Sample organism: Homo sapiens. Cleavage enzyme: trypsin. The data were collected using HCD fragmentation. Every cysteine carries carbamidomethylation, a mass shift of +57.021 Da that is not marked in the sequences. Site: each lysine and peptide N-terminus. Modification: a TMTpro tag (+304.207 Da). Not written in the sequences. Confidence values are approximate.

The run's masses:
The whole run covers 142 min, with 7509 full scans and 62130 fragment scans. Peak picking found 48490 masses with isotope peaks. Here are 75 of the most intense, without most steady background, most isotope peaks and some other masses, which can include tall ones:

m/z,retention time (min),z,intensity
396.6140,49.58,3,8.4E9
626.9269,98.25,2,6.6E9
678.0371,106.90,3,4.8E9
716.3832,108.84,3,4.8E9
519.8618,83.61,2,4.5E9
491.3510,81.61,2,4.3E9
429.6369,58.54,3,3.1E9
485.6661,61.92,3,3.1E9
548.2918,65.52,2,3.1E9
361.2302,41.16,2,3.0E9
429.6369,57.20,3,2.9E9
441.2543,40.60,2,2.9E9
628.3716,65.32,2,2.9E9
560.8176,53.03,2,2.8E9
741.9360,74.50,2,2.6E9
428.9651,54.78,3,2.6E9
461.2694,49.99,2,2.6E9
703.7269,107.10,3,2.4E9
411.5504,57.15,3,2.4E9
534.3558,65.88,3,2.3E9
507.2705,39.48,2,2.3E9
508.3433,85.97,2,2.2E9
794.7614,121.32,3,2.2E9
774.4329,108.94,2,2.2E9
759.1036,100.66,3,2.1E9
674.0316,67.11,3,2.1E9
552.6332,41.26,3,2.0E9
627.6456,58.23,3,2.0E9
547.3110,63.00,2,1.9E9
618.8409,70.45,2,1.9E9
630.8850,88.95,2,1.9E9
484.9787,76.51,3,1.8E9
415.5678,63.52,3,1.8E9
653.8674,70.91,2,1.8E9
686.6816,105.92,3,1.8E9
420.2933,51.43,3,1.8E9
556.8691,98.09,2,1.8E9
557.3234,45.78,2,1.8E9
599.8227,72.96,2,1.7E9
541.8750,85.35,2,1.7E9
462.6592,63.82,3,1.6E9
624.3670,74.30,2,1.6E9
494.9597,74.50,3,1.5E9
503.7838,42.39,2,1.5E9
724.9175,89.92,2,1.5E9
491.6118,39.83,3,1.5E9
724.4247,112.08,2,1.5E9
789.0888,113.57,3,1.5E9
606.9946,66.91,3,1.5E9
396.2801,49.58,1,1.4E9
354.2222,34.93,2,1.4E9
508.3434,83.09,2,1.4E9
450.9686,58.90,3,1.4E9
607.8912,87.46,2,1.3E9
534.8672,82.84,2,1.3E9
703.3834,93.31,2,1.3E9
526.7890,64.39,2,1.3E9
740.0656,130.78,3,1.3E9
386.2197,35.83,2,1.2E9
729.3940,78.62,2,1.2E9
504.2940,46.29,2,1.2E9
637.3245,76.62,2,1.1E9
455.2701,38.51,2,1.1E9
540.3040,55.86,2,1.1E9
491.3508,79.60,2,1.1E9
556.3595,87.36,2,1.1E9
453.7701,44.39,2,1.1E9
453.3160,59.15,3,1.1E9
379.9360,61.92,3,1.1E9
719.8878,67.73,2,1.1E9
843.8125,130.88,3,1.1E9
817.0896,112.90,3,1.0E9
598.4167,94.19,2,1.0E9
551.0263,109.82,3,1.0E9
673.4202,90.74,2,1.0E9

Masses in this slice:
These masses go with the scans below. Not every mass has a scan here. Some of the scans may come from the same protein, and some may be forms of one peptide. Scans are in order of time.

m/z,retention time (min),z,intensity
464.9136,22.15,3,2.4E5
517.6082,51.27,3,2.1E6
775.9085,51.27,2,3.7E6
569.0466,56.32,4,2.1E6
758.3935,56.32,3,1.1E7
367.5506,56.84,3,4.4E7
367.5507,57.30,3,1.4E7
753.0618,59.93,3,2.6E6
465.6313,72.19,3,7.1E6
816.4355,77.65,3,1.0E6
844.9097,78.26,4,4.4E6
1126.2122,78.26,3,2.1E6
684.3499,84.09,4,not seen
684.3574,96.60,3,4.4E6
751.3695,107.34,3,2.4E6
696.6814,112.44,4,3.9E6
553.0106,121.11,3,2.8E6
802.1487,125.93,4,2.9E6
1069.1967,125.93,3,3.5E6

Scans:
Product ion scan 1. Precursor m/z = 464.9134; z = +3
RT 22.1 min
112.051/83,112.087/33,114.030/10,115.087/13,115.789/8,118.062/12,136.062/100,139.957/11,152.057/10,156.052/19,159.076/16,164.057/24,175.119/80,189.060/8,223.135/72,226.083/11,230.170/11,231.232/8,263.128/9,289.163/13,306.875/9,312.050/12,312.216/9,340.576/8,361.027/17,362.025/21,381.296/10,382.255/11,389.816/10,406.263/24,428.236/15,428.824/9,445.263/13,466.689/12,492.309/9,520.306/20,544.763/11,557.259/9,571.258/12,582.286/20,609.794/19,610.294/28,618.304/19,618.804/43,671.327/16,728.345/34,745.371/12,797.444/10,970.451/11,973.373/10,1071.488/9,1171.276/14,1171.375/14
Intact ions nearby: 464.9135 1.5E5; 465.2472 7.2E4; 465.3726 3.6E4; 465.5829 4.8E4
Rank 1: TNQGQDNRR - fair, 75% or none of these - speculative, 25%
What each peak is: 175.119 (y1) | 223.135 (y3^2) | 728.345 (y6-NH3) | 112.087 (immonium R-NH3) | 406.263 (b1) | 520.306 (b2) | 671.327 (y5-NH3) | 428.236 (y3-NH3) | 445.263 (y3) | 745.371 (y6) | 970.451 (y8-NH3) | 492.309 (a2)

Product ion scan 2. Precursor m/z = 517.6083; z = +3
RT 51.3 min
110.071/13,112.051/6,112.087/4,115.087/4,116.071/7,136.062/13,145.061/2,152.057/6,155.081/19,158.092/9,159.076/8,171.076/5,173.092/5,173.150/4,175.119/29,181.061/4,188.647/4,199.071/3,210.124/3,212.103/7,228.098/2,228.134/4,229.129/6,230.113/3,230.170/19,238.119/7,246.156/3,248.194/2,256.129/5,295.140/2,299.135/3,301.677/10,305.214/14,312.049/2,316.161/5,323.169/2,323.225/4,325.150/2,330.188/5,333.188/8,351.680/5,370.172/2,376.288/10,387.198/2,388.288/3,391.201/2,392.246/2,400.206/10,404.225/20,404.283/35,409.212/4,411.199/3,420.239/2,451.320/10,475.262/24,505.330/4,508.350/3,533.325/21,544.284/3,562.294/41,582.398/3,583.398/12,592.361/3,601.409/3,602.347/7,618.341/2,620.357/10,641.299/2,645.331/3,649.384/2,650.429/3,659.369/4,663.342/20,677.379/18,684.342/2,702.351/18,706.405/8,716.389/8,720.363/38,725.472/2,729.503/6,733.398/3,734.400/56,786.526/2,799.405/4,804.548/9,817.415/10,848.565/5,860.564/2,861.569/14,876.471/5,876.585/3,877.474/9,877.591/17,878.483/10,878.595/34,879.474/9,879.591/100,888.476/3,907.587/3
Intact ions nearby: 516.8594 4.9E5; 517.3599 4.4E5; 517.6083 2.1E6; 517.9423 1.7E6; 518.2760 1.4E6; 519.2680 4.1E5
Rank 1: VESGGPGTSAASAR - firm, 99%
What each peak is: 734.400 (b5) | 562.294 (y6) | 720.363 (y8) | 404.283 (b1) | 175.119 (y1) | 475.262 (y5) | 533.325 (b2) | 663.342 (y7) | 404.225 (y4) | 155.081 (internal-GP) | 677.379 (b4) | 702.351 (y8-H2O) | 305.214 (whole tag) | 376.288 (a1) | 400.206 (y9-H2O^2) | 817.415 (y9) | 620.357 (b3) | 158.092 (y1-NH3) | 159.076 (internal-GT) | 716.389 (b5-H2O) | 333.188 (y3) | 706.405 (a5) | 212.103 (internal-GGP) | 602.347 (b3-H2O) | 238.119 (internal-PGT-H2O) | 229.129 (y2-NH3) | 256.129 (internal-PGT) | 316.161 (y3-NH3) | 351.680 (y8-H2O^2) | 799.405 (y9-H2O) | 659.369 (b4-H2O) | 112.087 (immonium R-NH3) | 409.212 (y9^2) | 505.330 (a2) | 544.284 (y6-H2O) | 299.135 (internal-SGGP) | 592.361 (a3) | 230.113 (internal-SAA) | 246.156 (y2) | 645.331 (y7-H2O) | 888.476 (b7) | 387.198 (y4-NH3) | 649.384 (a4) | 145.061 (internal-SG) | 323.169 (y7-H2O^2)

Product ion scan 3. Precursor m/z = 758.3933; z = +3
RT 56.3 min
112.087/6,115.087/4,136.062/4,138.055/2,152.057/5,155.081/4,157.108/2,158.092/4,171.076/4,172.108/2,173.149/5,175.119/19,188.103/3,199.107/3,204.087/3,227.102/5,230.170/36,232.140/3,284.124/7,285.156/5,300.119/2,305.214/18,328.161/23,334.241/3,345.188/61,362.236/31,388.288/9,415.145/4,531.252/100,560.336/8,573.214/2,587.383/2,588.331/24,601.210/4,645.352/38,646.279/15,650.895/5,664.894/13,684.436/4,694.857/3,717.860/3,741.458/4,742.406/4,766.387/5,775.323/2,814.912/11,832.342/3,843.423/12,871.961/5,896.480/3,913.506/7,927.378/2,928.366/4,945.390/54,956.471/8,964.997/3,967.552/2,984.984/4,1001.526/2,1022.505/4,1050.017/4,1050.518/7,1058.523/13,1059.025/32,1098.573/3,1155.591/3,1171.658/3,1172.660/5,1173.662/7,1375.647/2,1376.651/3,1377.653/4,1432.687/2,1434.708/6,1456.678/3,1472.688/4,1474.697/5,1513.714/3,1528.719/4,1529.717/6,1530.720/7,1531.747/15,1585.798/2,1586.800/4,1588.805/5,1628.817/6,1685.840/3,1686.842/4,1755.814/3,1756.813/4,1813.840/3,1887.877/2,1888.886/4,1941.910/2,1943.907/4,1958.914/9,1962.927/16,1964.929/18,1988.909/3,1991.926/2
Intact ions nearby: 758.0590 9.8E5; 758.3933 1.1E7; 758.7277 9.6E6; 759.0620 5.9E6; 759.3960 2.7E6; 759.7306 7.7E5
Rank 1: GPEGPPGKP[Oxidation]GEDGEP[Oxidation]GR - good, 90%
What each peak is: 531.252 (y5) | 345.188 (y3) | 945.390 (y9) | 645.352 (b4) | 362.236 (b1) | 588.331 (b3) | 328.161 (y3-NH3) | 175.119 (y1) | 305.214 (whole tag) | 646.279 (y6) | 664.894 (b8^2) | 843.423 (y14^2) | 814.912 (y13^2) | 560.336 (a3) | 956.471 (y16^2) | 284.124 (internal-PEG) | 1628.817 (y13) | 1434.708 (y11) | 112.087 (immonium R-NH3) | 766.387 (y12^2) | 227.102 (internal-PE) | 871.961 (b12^2) | 1686.842 (y14 iso1) | 158.092 (y1-NH3) | 601.210 (internal-P[Oxidation]GEDGE) | 171.076 (internal-P[Oxidation]G) | 155.081 (internal-GP) | 684.436 (internal-PPGK) | 415.145 (internal-P[Oxidation]GED) | 742.406 (b5) | 928.366 (y9-NH3) | 964.997 (b14^2) | 1685.840 (y14) | 896.480 (b7) | 334.241 (a1) | 832.342 (y8) | 232.140 (y2) | 199.107 (internal-PE-CO) | 717.860 (y11^2) | 587.383 (internal-PGK) | 775.323 (y7) | 927.378 (y9-H2O) | 300.119 (internal-P[Oxidation]GE) | 157.108 (y1-H2O)

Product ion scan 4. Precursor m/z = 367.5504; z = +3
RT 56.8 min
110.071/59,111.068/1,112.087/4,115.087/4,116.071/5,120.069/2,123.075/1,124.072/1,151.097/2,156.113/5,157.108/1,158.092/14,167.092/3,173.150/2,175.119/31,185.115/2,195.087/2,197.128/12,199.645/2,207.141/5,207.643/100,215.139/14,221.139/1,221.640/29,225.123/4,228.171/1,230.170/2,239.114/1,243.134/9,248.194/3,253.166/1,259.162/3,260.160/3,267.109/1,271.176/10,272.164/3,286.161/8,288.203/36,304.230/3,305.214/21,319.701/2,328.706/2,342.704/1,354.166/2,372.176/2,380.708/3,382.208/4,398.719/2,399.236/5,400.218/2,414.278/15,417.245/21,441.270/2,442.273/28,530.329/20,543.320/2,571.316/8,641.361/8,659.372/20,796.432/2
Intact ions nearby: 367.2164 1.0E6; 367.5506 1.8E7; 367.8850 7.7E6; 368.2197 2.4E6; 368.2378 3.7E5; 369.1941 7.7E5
Rank 1: EPGAPGLR - tentative, 40% or EPGAPGIR - tentative, 40% or none of these - speculative, 20%
Mass alone cannot separate the I and L versions.
What each peak is (first sequence): 288.203 (y2) | 175.119 (y1) | 221.640 (y4^2) | 442.273 (y4) | 305.214 (whole tag) | 659.372 (b4) | 158.092 (y1-NH3) | 271.176 (y2-NH3) | 641.361 (b4-H2O) | 112.087 (immonium R-NH3) | 157.108 (y1-H2O)

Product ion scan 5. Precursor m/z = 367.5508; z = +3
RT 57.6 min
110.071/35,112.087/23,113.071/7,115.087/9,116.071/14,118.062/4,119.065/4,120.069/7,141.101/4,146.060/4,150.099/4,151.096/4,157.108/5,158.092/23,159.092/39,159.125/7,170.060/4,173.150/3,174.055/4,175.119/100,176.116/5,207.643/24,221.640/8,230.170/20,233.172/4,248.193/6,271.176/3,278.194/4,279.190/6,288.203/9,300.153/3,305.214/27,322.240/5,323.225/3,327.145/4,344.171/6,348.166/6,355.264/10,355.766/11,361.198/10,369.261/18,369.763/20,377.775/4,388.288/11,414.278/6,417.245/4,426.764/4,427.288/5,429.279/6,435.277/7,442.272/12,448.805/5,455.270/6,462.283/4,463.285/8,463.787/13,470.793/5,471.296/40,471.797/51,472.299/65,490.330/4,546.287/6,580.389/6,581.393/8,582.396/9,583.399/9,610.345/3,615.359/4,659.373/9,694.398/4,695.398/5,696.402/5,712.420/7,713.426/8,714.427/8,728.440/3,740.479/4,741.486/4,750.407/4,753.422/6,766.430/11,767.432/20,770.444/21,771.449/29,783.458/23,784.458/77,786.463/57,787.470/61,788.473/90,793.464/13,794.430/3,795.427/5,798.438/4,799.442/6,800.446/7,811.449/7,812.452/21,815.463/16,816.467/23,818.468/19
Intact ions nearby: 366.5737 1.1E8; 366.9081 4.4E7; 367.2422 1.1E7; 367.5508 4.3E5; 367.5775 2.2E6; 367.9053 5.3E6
Rank 1: EPGAPGLR - tentative, 40% or EPGAPGIR - tentative, 40% or none of these - speculative, 20%
Mass alone cannot separate the I and L versions.
What each peak is (first sequence): 175.119 (y1) | 305.214 (whole tag) | 158.092 (y1-NH3) | 112.087 (immonium R-NH3) | 442.272 (y4) | 659.373 (b4) | 288.203 (y2) | 221.640 (y4^2) | 795.427 (b6-H2O) | 157.108 (y1-H2O) | 271.176 (y2-NH3)

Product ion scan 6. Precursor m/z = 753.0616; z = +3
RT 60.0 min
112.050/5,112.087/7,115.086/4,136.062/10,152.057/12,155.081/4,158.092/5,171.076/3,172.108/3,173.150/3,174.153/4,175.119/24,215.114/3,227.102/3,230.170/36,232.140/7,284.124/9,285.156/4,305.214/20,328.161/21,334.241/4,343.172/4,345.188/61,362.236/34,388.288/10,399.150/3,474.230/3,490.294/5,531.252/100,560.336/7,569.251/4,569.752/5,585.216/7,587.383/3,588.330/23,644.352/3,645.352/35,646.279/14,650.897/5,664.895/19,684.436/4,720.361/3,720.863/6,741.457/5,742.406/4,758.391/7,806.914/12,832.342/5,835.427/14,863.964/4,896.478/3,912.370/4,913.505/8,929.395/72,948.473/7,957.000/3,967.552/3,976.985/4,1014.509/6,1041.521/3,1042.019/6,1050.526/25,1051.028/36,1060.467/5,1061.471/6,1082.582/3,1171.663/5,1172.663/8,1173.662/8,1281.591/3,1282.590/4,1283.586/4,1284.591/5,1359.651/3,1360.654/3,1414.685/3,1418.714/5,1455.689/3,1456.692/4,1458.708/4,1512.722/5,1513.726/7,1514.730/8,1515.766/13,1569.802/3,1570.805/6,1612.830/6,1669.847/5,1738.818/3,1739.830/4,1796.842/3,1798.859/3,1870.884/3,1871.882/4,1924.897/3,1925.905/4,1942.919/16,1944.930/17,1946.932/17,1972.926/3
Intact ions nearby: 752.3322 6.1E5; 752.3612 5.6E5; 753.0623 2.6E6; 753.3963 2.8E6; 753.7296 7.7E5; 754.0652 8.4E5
Against scan 3, the neutral mass is about 16.00 Da lighter. Shared peaks include scan 3's b7, b8^2, y1, y2, y3, y5, y6 and y8. Shifted by that mass, divided by the ion's charge: that scan's b12^2 to 863.964, b14^2 to 957.000, y9 to 929.395, y11 to 1418.714, y12^2 to 758.391.
Rank 1: GPEGPPGKPGEDGEP[Oxidation]GR - good, 90%
What each peak is: 531.252 (y5) | 929.395 (y9) | 345.188 (y3) | 645.352 (b4) | 362.236 (b1) | 175.119 (y1) | 588.330 (b3) | 328.161 (y3-NH3) | 305.214 (whole tag) | 664.895 (b8^2) | 646.279 (y6) | 835.427 (y14^2) | 1515.766 (y12) | 806.914 (y13^2) | 284.124 (internal-PEG) | 232.140 (y2) | 758.391 (y12^2) | 560.336 (a3) | 112.087 (immonium R-NH3) | 948.473 (y16^2) | 585.216 (internal-PGEDGE) | 1612.830 (y13) | 1418.714 (y11) | 832.342 (y8) | 741.457 (internal-PGKPG) | 1669.847 (y14) | 158.092 (y1-NH3) | 863.964 (b12^2) | 912.370 (y9-NH3) | 334.241 (a1) | 155.081 (internal-GP) | 742.406 (b5) | 684.436 (internal-PPGK) | 896.478 (b7) | 171.076 (internal-P[Oxidation]G) | 399.150 (internal-PGED) | 587.383 (internal-PGK) | 227.102 (internal-PE) | 215.114 (y2-NH3) | 957.000 (b14^2) | 474.230 (y4)

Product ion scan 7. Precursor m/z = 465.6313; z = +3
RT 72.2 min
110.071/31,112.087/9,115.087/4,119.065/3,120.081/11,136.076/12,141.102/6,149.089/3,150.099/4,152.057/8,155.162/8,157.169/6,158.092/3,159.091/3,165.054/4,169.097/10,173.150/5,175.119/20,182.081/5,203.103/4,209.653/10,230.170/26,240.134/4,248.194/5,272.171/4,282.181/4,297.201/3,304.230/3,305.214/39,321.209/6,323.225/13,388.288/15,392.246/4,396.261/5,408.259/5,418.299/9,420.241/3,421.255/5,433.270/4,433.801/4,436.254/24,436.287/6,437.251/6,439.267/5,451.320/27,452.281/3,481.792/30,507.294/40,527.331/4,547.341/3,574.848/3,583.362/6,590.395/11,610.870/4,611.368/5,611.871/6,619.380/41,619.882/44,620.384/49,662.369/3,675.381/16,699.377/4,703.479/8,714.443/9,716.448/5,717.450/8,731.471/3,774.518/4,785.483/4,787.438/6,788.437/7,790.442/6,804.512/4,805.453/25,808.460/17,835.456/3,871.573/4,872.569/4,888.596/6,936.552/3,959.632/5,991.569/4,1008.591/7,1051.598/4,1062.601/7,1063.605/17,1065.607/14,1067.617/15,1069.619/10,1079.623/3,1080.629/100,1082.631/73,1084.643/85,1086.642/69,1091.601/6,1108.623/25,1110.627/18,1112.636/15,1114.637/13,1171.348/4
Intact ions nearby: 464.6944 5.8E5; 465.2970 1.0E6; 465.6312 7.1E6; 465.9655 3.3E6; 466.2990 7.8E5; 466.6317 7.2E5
Rank 1: MAPALRK - good, 90%
What each peak is: 507.294 (b2) | 305.214 (whole tag) | 451.320 (y1) | 436.254 (b1) | 675.381 (b4) | 590.395 (y2-NH3) | 112.087 (immonium R-NH3) | 703.479 (y3-NH3) | 436.287 (y5-NH3^2) | 888.596 (y5) | 959.632 (y6) | 408.259 (a1) | 871.573 (y5-NH3) | 774.518 (y4-NH3)

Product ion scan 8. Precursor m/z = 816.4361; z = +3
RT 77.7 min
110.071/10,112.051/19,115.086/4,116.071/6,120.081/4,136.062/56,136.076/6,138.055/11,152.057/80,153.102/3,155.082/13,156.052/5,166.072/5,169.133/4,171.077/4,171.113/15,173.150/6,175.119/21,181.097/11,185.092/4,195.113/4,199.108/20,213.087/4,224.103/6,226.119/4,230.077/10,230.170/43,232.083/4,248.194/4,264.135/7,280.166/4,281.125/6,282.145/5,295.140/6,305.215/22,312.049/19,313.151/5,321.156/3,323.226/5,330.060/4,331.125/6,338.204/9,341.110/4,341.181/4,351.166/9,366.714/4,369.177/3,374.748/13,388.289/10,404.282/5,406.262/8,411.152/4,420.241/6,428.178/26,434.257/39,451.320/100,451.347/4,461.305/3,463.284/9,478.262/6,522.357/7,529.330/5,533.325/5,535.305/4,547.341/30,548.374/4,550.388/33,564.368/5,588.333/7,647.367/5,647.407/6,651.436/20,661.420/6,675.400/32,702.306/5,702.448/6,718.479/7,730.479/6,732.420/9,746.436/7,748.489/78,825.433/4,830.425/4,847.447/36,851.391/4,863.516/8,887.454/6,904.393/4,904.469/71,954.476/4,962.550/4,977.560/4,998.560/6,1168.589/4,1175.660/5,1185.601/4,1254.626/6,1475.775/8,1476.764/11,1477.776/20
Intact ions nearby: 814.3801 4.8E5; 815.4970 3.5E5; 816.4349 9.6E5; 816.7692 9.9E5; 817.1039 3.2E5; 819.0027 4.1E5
Rank 1: ELQGDGPPSSPTNDPTVK - firm, 99%
What each peak is: 451.320 (y1) | 748.489 (y4) | 904.469 (b6) | 434.257 (b1) | 847.447 (b5) | 550.388 (y2) | 675.400 (b3) | 547.341 (b2) | 428.178 (internal-PTND) | 305.215 (whole tag) | 651.436 (y3) | 199.108 (internal-PT) | 171.113 (internal-PT-CO) | 155.082 (internal-GP) | 374.748 (y4^2) | 181.097 (internal-PT-H2O) | 230.077 (internal-ND) | 732.420 (b4) | 406.262 (a1) | 863.516 (y5) | 264.135 (internal-PPS-H2O) | 588.333 (y8^2) | 730.479 (y4-H2O) | 1254.626 (b10-H2O) | 295.140 (internal-PTN-H2O) | 647.407 (a3) | 331.125 (internal-TND) | 313.151 (internal-PTN) | 1175.660 (y8) | 529.330 (b2-H2O) | 282.145 (internal-PPS) | 1168.589 (b9-NH3) | 977.560 (y6) | 213.087 (internal-DP) | 1185.601 (b9) | 830.425 (b5-NH3) | 185.092 (internal-PS) | 195.113 (internal-PP) | 369.177 (internal-PPSS)

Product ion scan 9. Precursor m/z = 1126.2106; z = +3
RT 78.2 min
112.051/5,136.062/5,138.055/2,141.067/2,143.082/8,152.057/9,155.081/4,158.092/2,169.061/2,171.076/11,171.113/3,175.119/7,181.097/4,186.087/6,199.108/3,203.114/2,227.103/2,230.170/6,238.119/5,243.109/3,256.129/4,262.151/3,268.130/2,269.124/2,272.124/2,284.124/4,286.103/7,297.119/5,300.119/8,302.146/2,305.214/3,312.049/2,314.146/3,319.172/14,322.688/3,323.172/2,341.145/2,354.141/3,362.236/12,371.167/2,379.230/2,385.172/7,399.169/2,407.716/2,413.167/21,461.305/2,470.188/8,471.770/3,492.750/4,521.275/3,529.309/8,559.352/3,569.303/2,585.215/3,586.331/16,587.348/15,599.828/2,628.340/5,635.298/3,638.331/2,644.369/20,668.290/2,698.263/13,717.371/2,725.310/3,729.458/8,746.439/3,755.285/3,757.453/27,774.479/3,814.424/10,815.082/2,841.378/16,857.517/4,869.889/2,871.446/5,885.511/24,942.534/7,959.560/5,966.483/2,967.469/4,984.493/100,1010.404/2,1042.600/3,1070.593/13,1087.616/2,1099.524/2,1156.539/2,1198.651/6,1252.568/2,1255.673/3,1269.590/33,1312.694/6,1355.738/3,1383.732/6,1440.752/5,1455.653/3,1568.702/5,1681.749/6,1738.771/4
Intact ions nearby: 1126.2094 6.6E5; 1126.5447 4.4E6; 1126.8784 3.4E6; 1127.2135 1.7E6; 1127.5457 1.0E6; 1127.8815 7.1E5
Rank 1: GPQGLQGQQGGAGPTGP[Oxidation]P[Oxidation]GEP[Oxidation]GDP[Oxidation]GPMGPIGSR - good, 90%
What each peak is: 984.493 (y10) | 1269.590 (y13) | 757.453 (b5) | 885.511 (b6) | 413.167 (internal-P[Oxidation]P[Oxidation]GE) | 644.369 (b4) | 586.331 (y6) | 841.378 (y17^2) | 587.348 (b3) | 319.172 (y3) | 1070.593 (b8) | 362.236 (b1) | 171.076 (internal-GP[Oxidation]) | 814.424 (y8) | 729.458 (a5) | 143.082 (internal-GP[Oxidation]-CO) | 300.119 (internal-P[Oxidation]GE) | 529.309 (y5) | 470.188 (internal-P[Oxidation]GEP[Oxidation]G) | 942.534 (b7) | 175.119 (y1) | 385.172 (internal-TGP[Oxidation]P[Oxidation]) | 286.103 (internal-P[Oxidation]GD) | 1383.732 (b12) | 1198.651 (b9) | 1312.694 (b11) | 186.087 (internal-QG) | 1681.749 (y17) | 238.119 (internal-GPT-H2O) | 1440.752 (b13) | 871.446 (y9) | 1568.702 (y16) | 284.124 (internal-GP[Oxidation]P[Oxidation]) | 181.097 (internal-PT-H2O) | 1738.771 (y18) | 256.129 (internal-GPT) | 967.469 (y10-NH3) | 155.081 (internal-GP) | 492.750 (y10^2) | 857.517 (a6) | 171.113 (internal-GL) | 1255.673 (b10) | 314.146 (internal-QGQ) | 1042.600 (a8) | 559.352 (a3) | 199.108 (internal-PT) | 1355.738 (a12) | 305.214 (whole tag) | 243.109 (internal-QGG) | 635.298 (y13^2) | 262.151 (y2) | 1455.653 (y15) | 585.215 (internal-P[Oxidation]GEP[Oxidation]GD) | 407.716 (y8^2) | 1099.524 (y11) | 717.371 (y7) | 227.103 (internal-P[Oxidation]P[Oxidation]) | 268.130 (internal-P[Oxidation]GP) | 158.092 (y1-NH3) | 966.483 (y10-H2O) | 302.146 (y3-NH3) | 341.145 (internal-GP[Oxidation]P[Oxidation]G) | 272.124 (internal-TGP[Oxidation]) | 371.167 (internal-GQQG) | 399.169 (internal-P[Oxidation]GPM) | 1156.539 (y12) | 569.303 (y6-NH3) | 869.889 (y18^2) | 1252.568 (y13-NH3)

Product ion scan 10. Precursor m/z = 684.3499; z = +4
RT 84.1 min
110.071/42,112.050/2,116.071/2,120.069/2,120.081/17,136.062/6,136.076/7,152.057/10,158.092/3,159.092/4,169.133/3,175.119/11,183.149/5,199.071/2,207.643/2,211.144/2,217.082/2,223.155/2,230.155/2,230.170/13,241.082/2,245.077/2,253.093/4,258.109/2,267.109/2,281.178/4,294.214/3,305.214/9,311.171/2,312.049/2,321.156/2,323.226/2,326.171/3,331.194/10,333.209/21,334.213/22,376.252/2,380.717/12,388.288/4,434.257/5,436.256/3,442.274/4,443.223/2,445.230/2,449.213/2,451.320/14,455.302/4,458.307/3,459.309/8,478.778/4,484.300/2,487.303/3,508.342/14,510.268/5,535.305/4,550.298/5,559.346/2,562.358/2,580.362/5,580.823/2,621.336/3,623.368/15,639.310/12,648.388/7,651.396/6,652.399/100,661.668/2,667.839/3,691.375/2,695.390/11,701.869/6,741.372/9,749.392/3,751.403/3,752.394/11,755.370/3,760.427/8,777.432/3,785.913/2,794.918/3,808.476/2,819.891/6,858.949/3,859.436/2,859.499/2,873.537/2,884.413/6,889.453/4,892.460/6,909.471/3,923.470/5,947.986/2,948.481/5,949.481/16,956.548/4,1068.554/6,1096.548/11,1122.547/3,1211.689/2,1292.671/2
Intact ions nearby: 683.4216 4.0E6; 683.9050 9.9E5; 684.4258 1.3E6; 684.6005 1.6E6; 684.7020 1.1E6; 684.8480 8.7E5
Rank 1: WAETVRPEEVSQEHIETAYR - firm, 99%
What each peak is: 110.071 (immonium H) | 639.310 (y5) | 752.394 (y6) | 175.119 (y1) | 305.214 (whole tag) | 136.076 (immonium Y) | 701.869 (b9^2) | 923.470 (b13^2) | 510.268 (y4) | 889.453 (y7) | 159.092 (immonium W) | 1122.547 (y19^2) | 751.403 (b10^2) | 858.949 (b12^2) | 794.918 (b11^2) | 158.092 (y1-NH3) | 321.156 (y2-NH3) | 445.230 (y7^2) | 661.668 (b14^3) | 785.913 (b11-H2O^2) | 691.375 (b3)
Likely also present: ETLEDGFPVHDGK/3 at m/z 684.70, with 451.320 (y1) | 508.342 (y2) | 535.305 (b2) | 623.368 (y3) | 648.388 (b3) | 760.427 (y4) | 777.432 (b4) | 859.499 (y5) | 892.460 (b5) | 949.481 (b6) | 956.548 (y6) | 1096.548 (b7) | 1292.671 (b9)

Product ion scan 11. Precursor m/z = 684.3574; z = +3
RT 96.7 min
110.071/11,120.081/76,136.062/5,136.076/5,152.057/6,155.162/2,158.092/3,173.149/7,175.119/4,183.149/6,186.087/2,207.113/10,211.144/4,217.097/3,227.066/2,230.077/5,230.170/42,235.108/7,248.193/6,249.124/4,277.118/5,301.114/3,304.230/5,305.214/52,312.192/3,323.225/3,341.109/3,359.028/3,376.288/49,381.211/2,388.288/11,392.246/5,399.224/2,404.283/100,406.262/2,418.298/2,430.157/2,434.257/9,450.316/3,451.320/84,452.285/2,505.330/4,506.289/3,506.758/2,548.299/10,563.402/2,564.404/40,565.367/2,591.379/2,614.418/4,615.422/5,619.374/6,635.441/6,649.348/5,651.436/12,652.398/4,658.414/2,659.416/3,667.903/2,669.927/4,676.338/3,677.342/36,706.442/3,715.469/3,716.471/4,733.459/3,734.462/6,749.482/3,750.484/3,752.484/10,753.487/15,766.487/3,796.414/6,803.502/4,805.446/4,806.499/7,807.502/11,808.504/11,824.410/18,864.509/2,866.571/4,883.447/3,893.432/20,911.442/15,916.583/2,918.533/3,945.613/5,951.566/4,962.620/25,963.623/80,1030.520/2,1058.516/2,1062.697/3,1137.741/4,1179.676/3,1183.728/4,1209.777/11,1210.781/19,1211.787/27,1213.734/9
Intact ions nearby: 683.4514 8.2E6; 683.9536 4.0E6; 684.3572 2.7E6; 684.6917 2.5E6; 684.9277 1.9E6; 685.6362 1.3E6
Rank 1: ENEFSFEDNAIK - firm, 99%
What each peak is: 451.320 (y1) | 120.081 (immonium F) | 305.214 (whole tag) | 564.404 (y2) | 677.342 (b3) | 893.432 (b5-H2O) | 824.410 (b4) | 911.442 (b5) | 548.299 (b2) | 434.257 (b1) | 796.414 (a4) | 635.441 (y3) | 649.348 (a3) | 301.114 (internal-DNA) | 883.447 (a5) | 749.482 (y4) | 1058.516 (b6) | 406.262 (a1) | 430.157 (internal-EDNA) | 1030.520 (a6) | 864.509 (y5)
Likely also present: VPLTSLK/2 at m/z 683.45, with 614.418 (b3) | 651.436 (y3) | 715.469 (b4) | 752.484 (y4) | 962.620 (y6)

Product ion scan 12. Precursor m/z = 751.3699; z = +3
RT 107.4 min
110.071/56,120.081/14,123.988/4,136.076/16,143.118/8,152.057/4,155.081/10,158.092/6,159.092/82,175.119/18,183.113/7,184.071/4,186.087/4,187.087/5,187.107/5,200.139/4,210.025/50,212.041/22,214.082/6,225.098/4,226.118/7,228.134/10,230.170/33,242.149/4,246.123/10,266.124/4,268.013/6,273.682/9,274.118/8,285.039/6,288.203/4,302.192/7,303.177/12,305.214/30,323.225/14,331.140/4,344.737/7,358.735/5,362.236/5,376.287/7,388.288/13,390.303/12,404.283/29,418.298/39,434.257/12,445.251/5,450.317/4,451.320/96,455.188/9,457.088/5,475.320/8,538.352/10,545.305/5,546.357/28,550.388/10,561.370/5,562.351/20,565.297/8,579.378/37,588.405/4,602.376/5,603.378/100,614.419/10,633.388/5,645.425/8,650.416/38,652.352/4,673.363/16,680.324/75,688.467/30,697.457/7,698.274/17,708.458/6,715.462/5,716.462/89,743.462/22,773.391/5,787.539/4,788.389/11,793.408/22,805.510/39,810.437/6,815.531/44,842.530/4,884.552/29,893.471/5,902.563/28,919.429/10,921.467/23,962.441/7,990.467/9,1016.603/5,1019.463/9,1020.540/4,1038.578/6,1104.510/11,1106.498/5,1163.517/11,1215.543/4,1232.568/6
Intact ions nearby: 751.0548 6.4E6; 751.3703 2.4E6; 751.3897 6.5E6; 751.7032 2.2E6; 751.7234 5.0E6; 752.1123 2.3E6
Rank 1: EMDLQVQNAMDQLEQR - firm, 99%
What each peak is: 680.324 (b3) | 305.214 (whole tag) | 921.467 (b5) | 793.408 (b4) | 175.119 (y1) | 673.363 (y5) | 434.257 (b1) | 303.177 (y2) | 1104.510 (y9) | 788.389 (y6) | 919.429 (y7) | 990.467 (y8) | 565.297 (b2) | 1232.568 (y10) | 158.092 (y1-NH3) | 545.305 (y4) | 893.471 (a5) | 1215.543 (y10-NH3) | 1020.540 (b6)

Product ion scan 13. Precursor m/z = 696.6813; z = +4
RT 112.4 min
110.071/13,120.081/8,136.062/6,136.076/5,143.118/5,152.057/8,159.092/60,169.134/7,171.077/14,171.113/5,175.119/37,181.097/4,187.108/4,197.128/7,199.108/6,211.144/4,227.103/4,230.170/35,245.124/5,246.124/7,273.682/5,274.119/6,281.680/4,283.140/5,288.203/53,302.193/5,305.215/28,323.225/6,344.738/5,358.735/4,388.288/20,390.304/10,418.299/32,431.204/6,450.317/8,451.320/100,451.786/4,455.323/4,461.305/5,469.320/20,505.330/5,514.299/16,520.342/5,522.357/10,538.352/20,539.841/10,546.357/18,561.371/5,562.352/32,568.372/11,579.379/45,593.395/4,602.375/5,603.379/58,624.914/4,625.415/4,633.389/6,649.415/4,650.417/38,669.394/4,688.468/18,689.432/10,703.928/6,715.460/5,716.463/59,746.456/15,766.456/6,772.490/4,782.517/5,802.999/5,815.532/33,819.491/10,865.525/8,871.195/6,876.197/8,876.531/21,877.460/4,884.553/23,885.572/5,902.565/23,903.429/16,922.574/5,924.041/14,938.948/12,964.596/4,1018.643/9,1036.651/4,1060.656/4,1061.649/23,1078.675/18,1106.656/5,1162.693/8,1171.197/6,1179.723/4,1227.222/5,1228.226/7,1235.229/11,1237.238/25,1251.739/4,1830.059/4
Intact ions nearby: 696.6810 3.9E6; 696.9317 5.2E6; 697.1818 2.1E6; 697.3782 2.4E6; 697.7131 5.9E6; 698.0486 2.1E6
Rank 1: LSKPTLENLTPVVLRPEIR - firm, 99%
What each peak is: 288.203 (y2) | 175.119 (y1) | 418.299 (b1) | 305.215 (whole tag) | 1061.649 (y9-NH3) | 469.320 (b3^2) | 1078.675 (y9) | 514.299 (y4) | 746.456 (b8^2) | 924.041 (y16^2) | 568.372 (b5^2) | 390.304 (a1) | 689.432 (b7^2) | 539.841 (y9^2) | 1162.693 (y10-NH3) | 865.525 (y7-NH3) | 703.928 (y12^2) | 766.456 (y6-NH3) | 505.330 (b2) | 802.999 (b9^2) | 625.415 (b6^2 iso1) | 1830.059 (y16-NH3) | 624.914 (b6^2) | 1179.723 (y10) | 964.596 (y8-NH3) | 1060.656 (y9-H2O)

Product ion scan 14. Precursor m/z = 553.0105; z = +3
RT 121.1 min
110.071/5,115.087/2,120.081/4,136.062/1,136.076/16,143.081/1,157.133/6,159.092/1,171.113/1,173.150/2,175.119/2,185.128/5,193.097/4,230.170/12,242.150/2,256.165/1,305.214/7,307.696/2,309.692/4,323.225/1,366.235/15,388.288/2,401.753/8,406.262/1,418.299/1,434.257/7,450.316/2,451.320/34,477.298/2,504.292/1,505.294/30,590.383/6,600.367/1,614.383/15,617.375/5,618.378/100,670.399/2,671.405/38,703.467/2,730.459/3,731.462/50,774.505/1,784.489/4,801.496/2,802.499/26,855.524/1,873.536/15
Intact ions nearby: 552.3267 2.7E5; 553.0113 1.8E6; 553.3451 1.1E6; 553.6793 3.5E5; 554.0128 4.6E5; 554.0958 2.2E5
Rank 1: EALLAALGYK - firm, 99%
What each peak is: 618.378 (b3) | 731.462 (b4) | 671.405 (y3) | 451.320 (y1) | 505.294 (b2) | 802.499 (b5) | 136.076 (immonium Y) | 873.536 (b6) | 614.383 (y2) | 434.257 (b1) | 305.214 (whole tag) | 590.383 (a3) | 157.133 (internal-AL-CO) | 185.128 (internal-AL) | 784.489 (y4) | 477.298 (a2) | 307.696 (y2^2) | 703.467 (a4) | 242.150 (internal-ALG) | 115.087 (internal-AA-CO) | 171.113 (internal-LG) | 774.505 (a5) | 600.367 (b3-H2O) | 855.524 (y5) | 143.081 (internal-AA) | 256.165 (internal-LAA) | 406.262 (a1)

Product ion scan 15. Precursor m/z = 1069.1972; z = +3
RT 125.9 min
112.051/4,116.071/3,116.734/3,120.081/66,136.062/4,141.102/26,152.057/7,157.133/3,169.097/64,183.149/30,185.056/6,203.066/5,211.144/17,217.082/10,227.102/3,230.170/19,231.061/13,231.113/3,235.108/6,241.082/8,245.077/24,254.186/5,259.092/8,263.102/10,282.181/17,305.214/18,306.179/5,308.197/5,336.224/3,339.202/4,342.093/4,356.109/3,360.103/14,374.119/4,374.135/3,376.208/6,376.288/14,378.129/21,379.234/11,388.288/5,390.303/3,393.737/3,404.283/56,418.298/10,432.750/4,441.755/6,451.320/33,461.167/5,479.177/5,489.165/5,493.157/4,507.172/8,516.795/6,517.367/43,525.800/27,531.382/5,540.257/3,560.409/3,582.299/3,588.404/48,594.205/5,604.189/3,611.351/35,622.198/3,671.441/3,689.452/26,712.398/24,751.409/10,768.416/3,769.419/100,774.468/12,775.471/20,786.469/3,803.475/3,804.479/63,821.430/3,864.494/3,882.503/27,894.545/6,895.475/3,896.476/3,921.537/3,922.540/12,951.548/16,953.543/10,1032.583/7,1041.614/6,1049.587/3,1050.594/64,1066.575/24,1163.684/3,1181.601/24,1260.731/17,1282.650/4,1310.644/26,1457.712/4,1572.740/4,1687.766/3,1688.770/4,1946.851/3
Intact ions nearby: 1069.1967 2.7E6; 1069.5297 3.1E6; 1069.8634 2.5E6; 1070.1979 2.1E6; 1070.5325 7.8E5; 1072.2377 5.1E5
Rank 1: VLATDFDDEFDDEEPLPAIGTCK - firm, 99%
What each peak is: 769.419 (y4) | 120.081 (immonium F) | 1050.594 (y7) | 169.097 (internal-PA) | 804.479 (b5) | 404.283 (b1) | 588.404 (b3) | 517.367 (b2) | 611.351 (y2) | 451.320 (y1) | 183.149 (internal-PL-CO) | 525.800 (y7^2) | 882.503 (y5) | 689.452 (b4) | 1310.644 (b9) | 141.102 (internal-PA-CO) | 1181.601 (b8) | 245.077 (internal-DE) | 1066.575 (b7) | 712.398 (y3) | 378.129 (internal-DFD) | 305.214 (whole tag) | 211.144 (internal-PL) | 282.181 (internal-LPA) | 1260.731 (y9) | 951.548 (b6) | 360.103 (internal-DDE) | 376.288 (a1) | 231.061 (internal-DD) | 379.234 (internal-PLPA) | 263.102 (internal-DF) | 751.409 (y4-H2O) | 217.082 (internal-TD) | 953.543 (y6) | 507.172 (internal-FDDE) | 259.092 (internal-EE) | 241.082 (internal-EE-H2O) | 1032.583 (y7-H2O) | 235.108 (internal-DF-CO) | 376.208 (y4-H2O^2) | 516.795 (y7-H2O^2) | 441.755 (y5^2) | 308.197 (internal-PLP) | 306.179 (y2^2) | 203.066 (internal-DD-CO) | 479.177 (internal-TDFD) | 432.750 (y5-H2O^2) | 1457.712 (b10) | 1572.740 (b11) | 339.202 (internal-PAIG) | 1282.650 (a9) | 493.157 (internal-DFDD) | 374.119 (internal-DEE) | 1688.770 (b12 iso1) | 342.093 (internal-DDE-H2O) | 227.102 (internal-EP) | 1687.766 (b12) | 1163.684 (y8) | 356.109 (internal-DEE-H2O) | 786.469 (b5-H2O) | 864.494 (y5-H2O) | 560.409 (a3) | 671.441 (b4-H2O)

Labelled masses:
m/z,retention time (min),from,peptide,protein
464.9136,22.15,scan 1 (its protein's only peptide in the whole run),TNQGQDNRR (uncertain),"ELAPOR2, if the peptide is right (rests on one peptide)"
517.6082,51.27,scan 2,VESGGPGTSAASAR,MMTAG2
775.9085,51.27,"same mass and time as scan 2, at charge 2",VESGGPGTSAASAR,MMTAG2
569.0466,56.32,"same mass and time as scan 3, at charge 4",GPEGPPGKP[Oxidation]GEDGEP[Oxidation]GR,COL5A2
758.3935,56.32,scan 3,GPEGPPGKP[Oxidation]GEDGEP[Oxidation]GR,COL5A2
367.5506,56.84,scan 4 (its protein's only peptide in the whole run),EPGAPGLR (only a guess),"C1QA (or a close relative), if the peptide is right (rests on one peptide)"
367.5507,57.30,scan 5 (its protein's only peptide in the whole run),EPGAPGLR (only a guess),"C1QA (or a close relative), if the peptide is right (rests on one peptide)"
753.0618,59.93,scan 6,GPEGPPGKPGEDGEP[Oxidation]GR,COL5A2
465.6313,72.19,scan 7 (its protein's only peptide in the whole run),MAPALRK,NDUFS7 (rests on one peptide)
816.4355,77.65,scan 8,ELQGDGPPSSPTNDPTVK,CHD3
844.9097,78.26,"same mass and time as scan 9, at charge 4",GPQGLQGQQGGAGPTGP[Oxidation]P[Oxidation]GEP[Oxidation]GDP[Oxidation]GPMGPIGSR,COL5A2
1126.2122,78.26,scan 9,GPQGLQGQQGGAGPTGP[Oxidation]P[Oxidation]GEP[Oxidation]GDP[Oxidation]GPMGPIGSR,COL5A2
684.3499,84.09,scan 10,WAETVRPEEVSQEHIETAYR,USP48
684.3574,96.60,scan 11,ENEFSFEDNAIK,CHD3
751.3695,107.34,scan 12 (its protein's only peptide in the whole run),EMDLQVQNAMDQLEQR,ING3 (rests on one peptide)
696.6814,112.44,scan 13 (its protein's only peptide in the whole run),LSKPTLENLTPVVLRPEIR,CASP9 (rests on one peptide)
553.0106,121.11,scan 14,EALLAALGYK,MMTAG2
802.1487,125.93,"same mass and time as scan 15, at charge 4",VLATDFDDEFDDEEPLPAIGTCK,FNBP1
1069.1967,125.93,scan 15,VLATDFDDEFDDEEPLPAIGTCK,FNBP1

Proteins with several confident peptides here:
- Scans 2 and 14: 2 peptides of Multiple myeloma tumor-associated protein 2 (MMTAG2, Q9BU76). These scans cover residues 76-85 and 153-166 of its 263 residues.
- Scans 3, 6 and 9: 2 peptides of Collagen alpha-2(V) chain (COL5A2, P05997). These scans cover residues 222-271 of its 1499 residues.
- Scans 8 and 11: 2 peptides of Chromodomain-helicase-DNA-binding protein 3 (CHD3, Q12873). These scans cover residues 704-721 and 828-839 of its 2000 residues.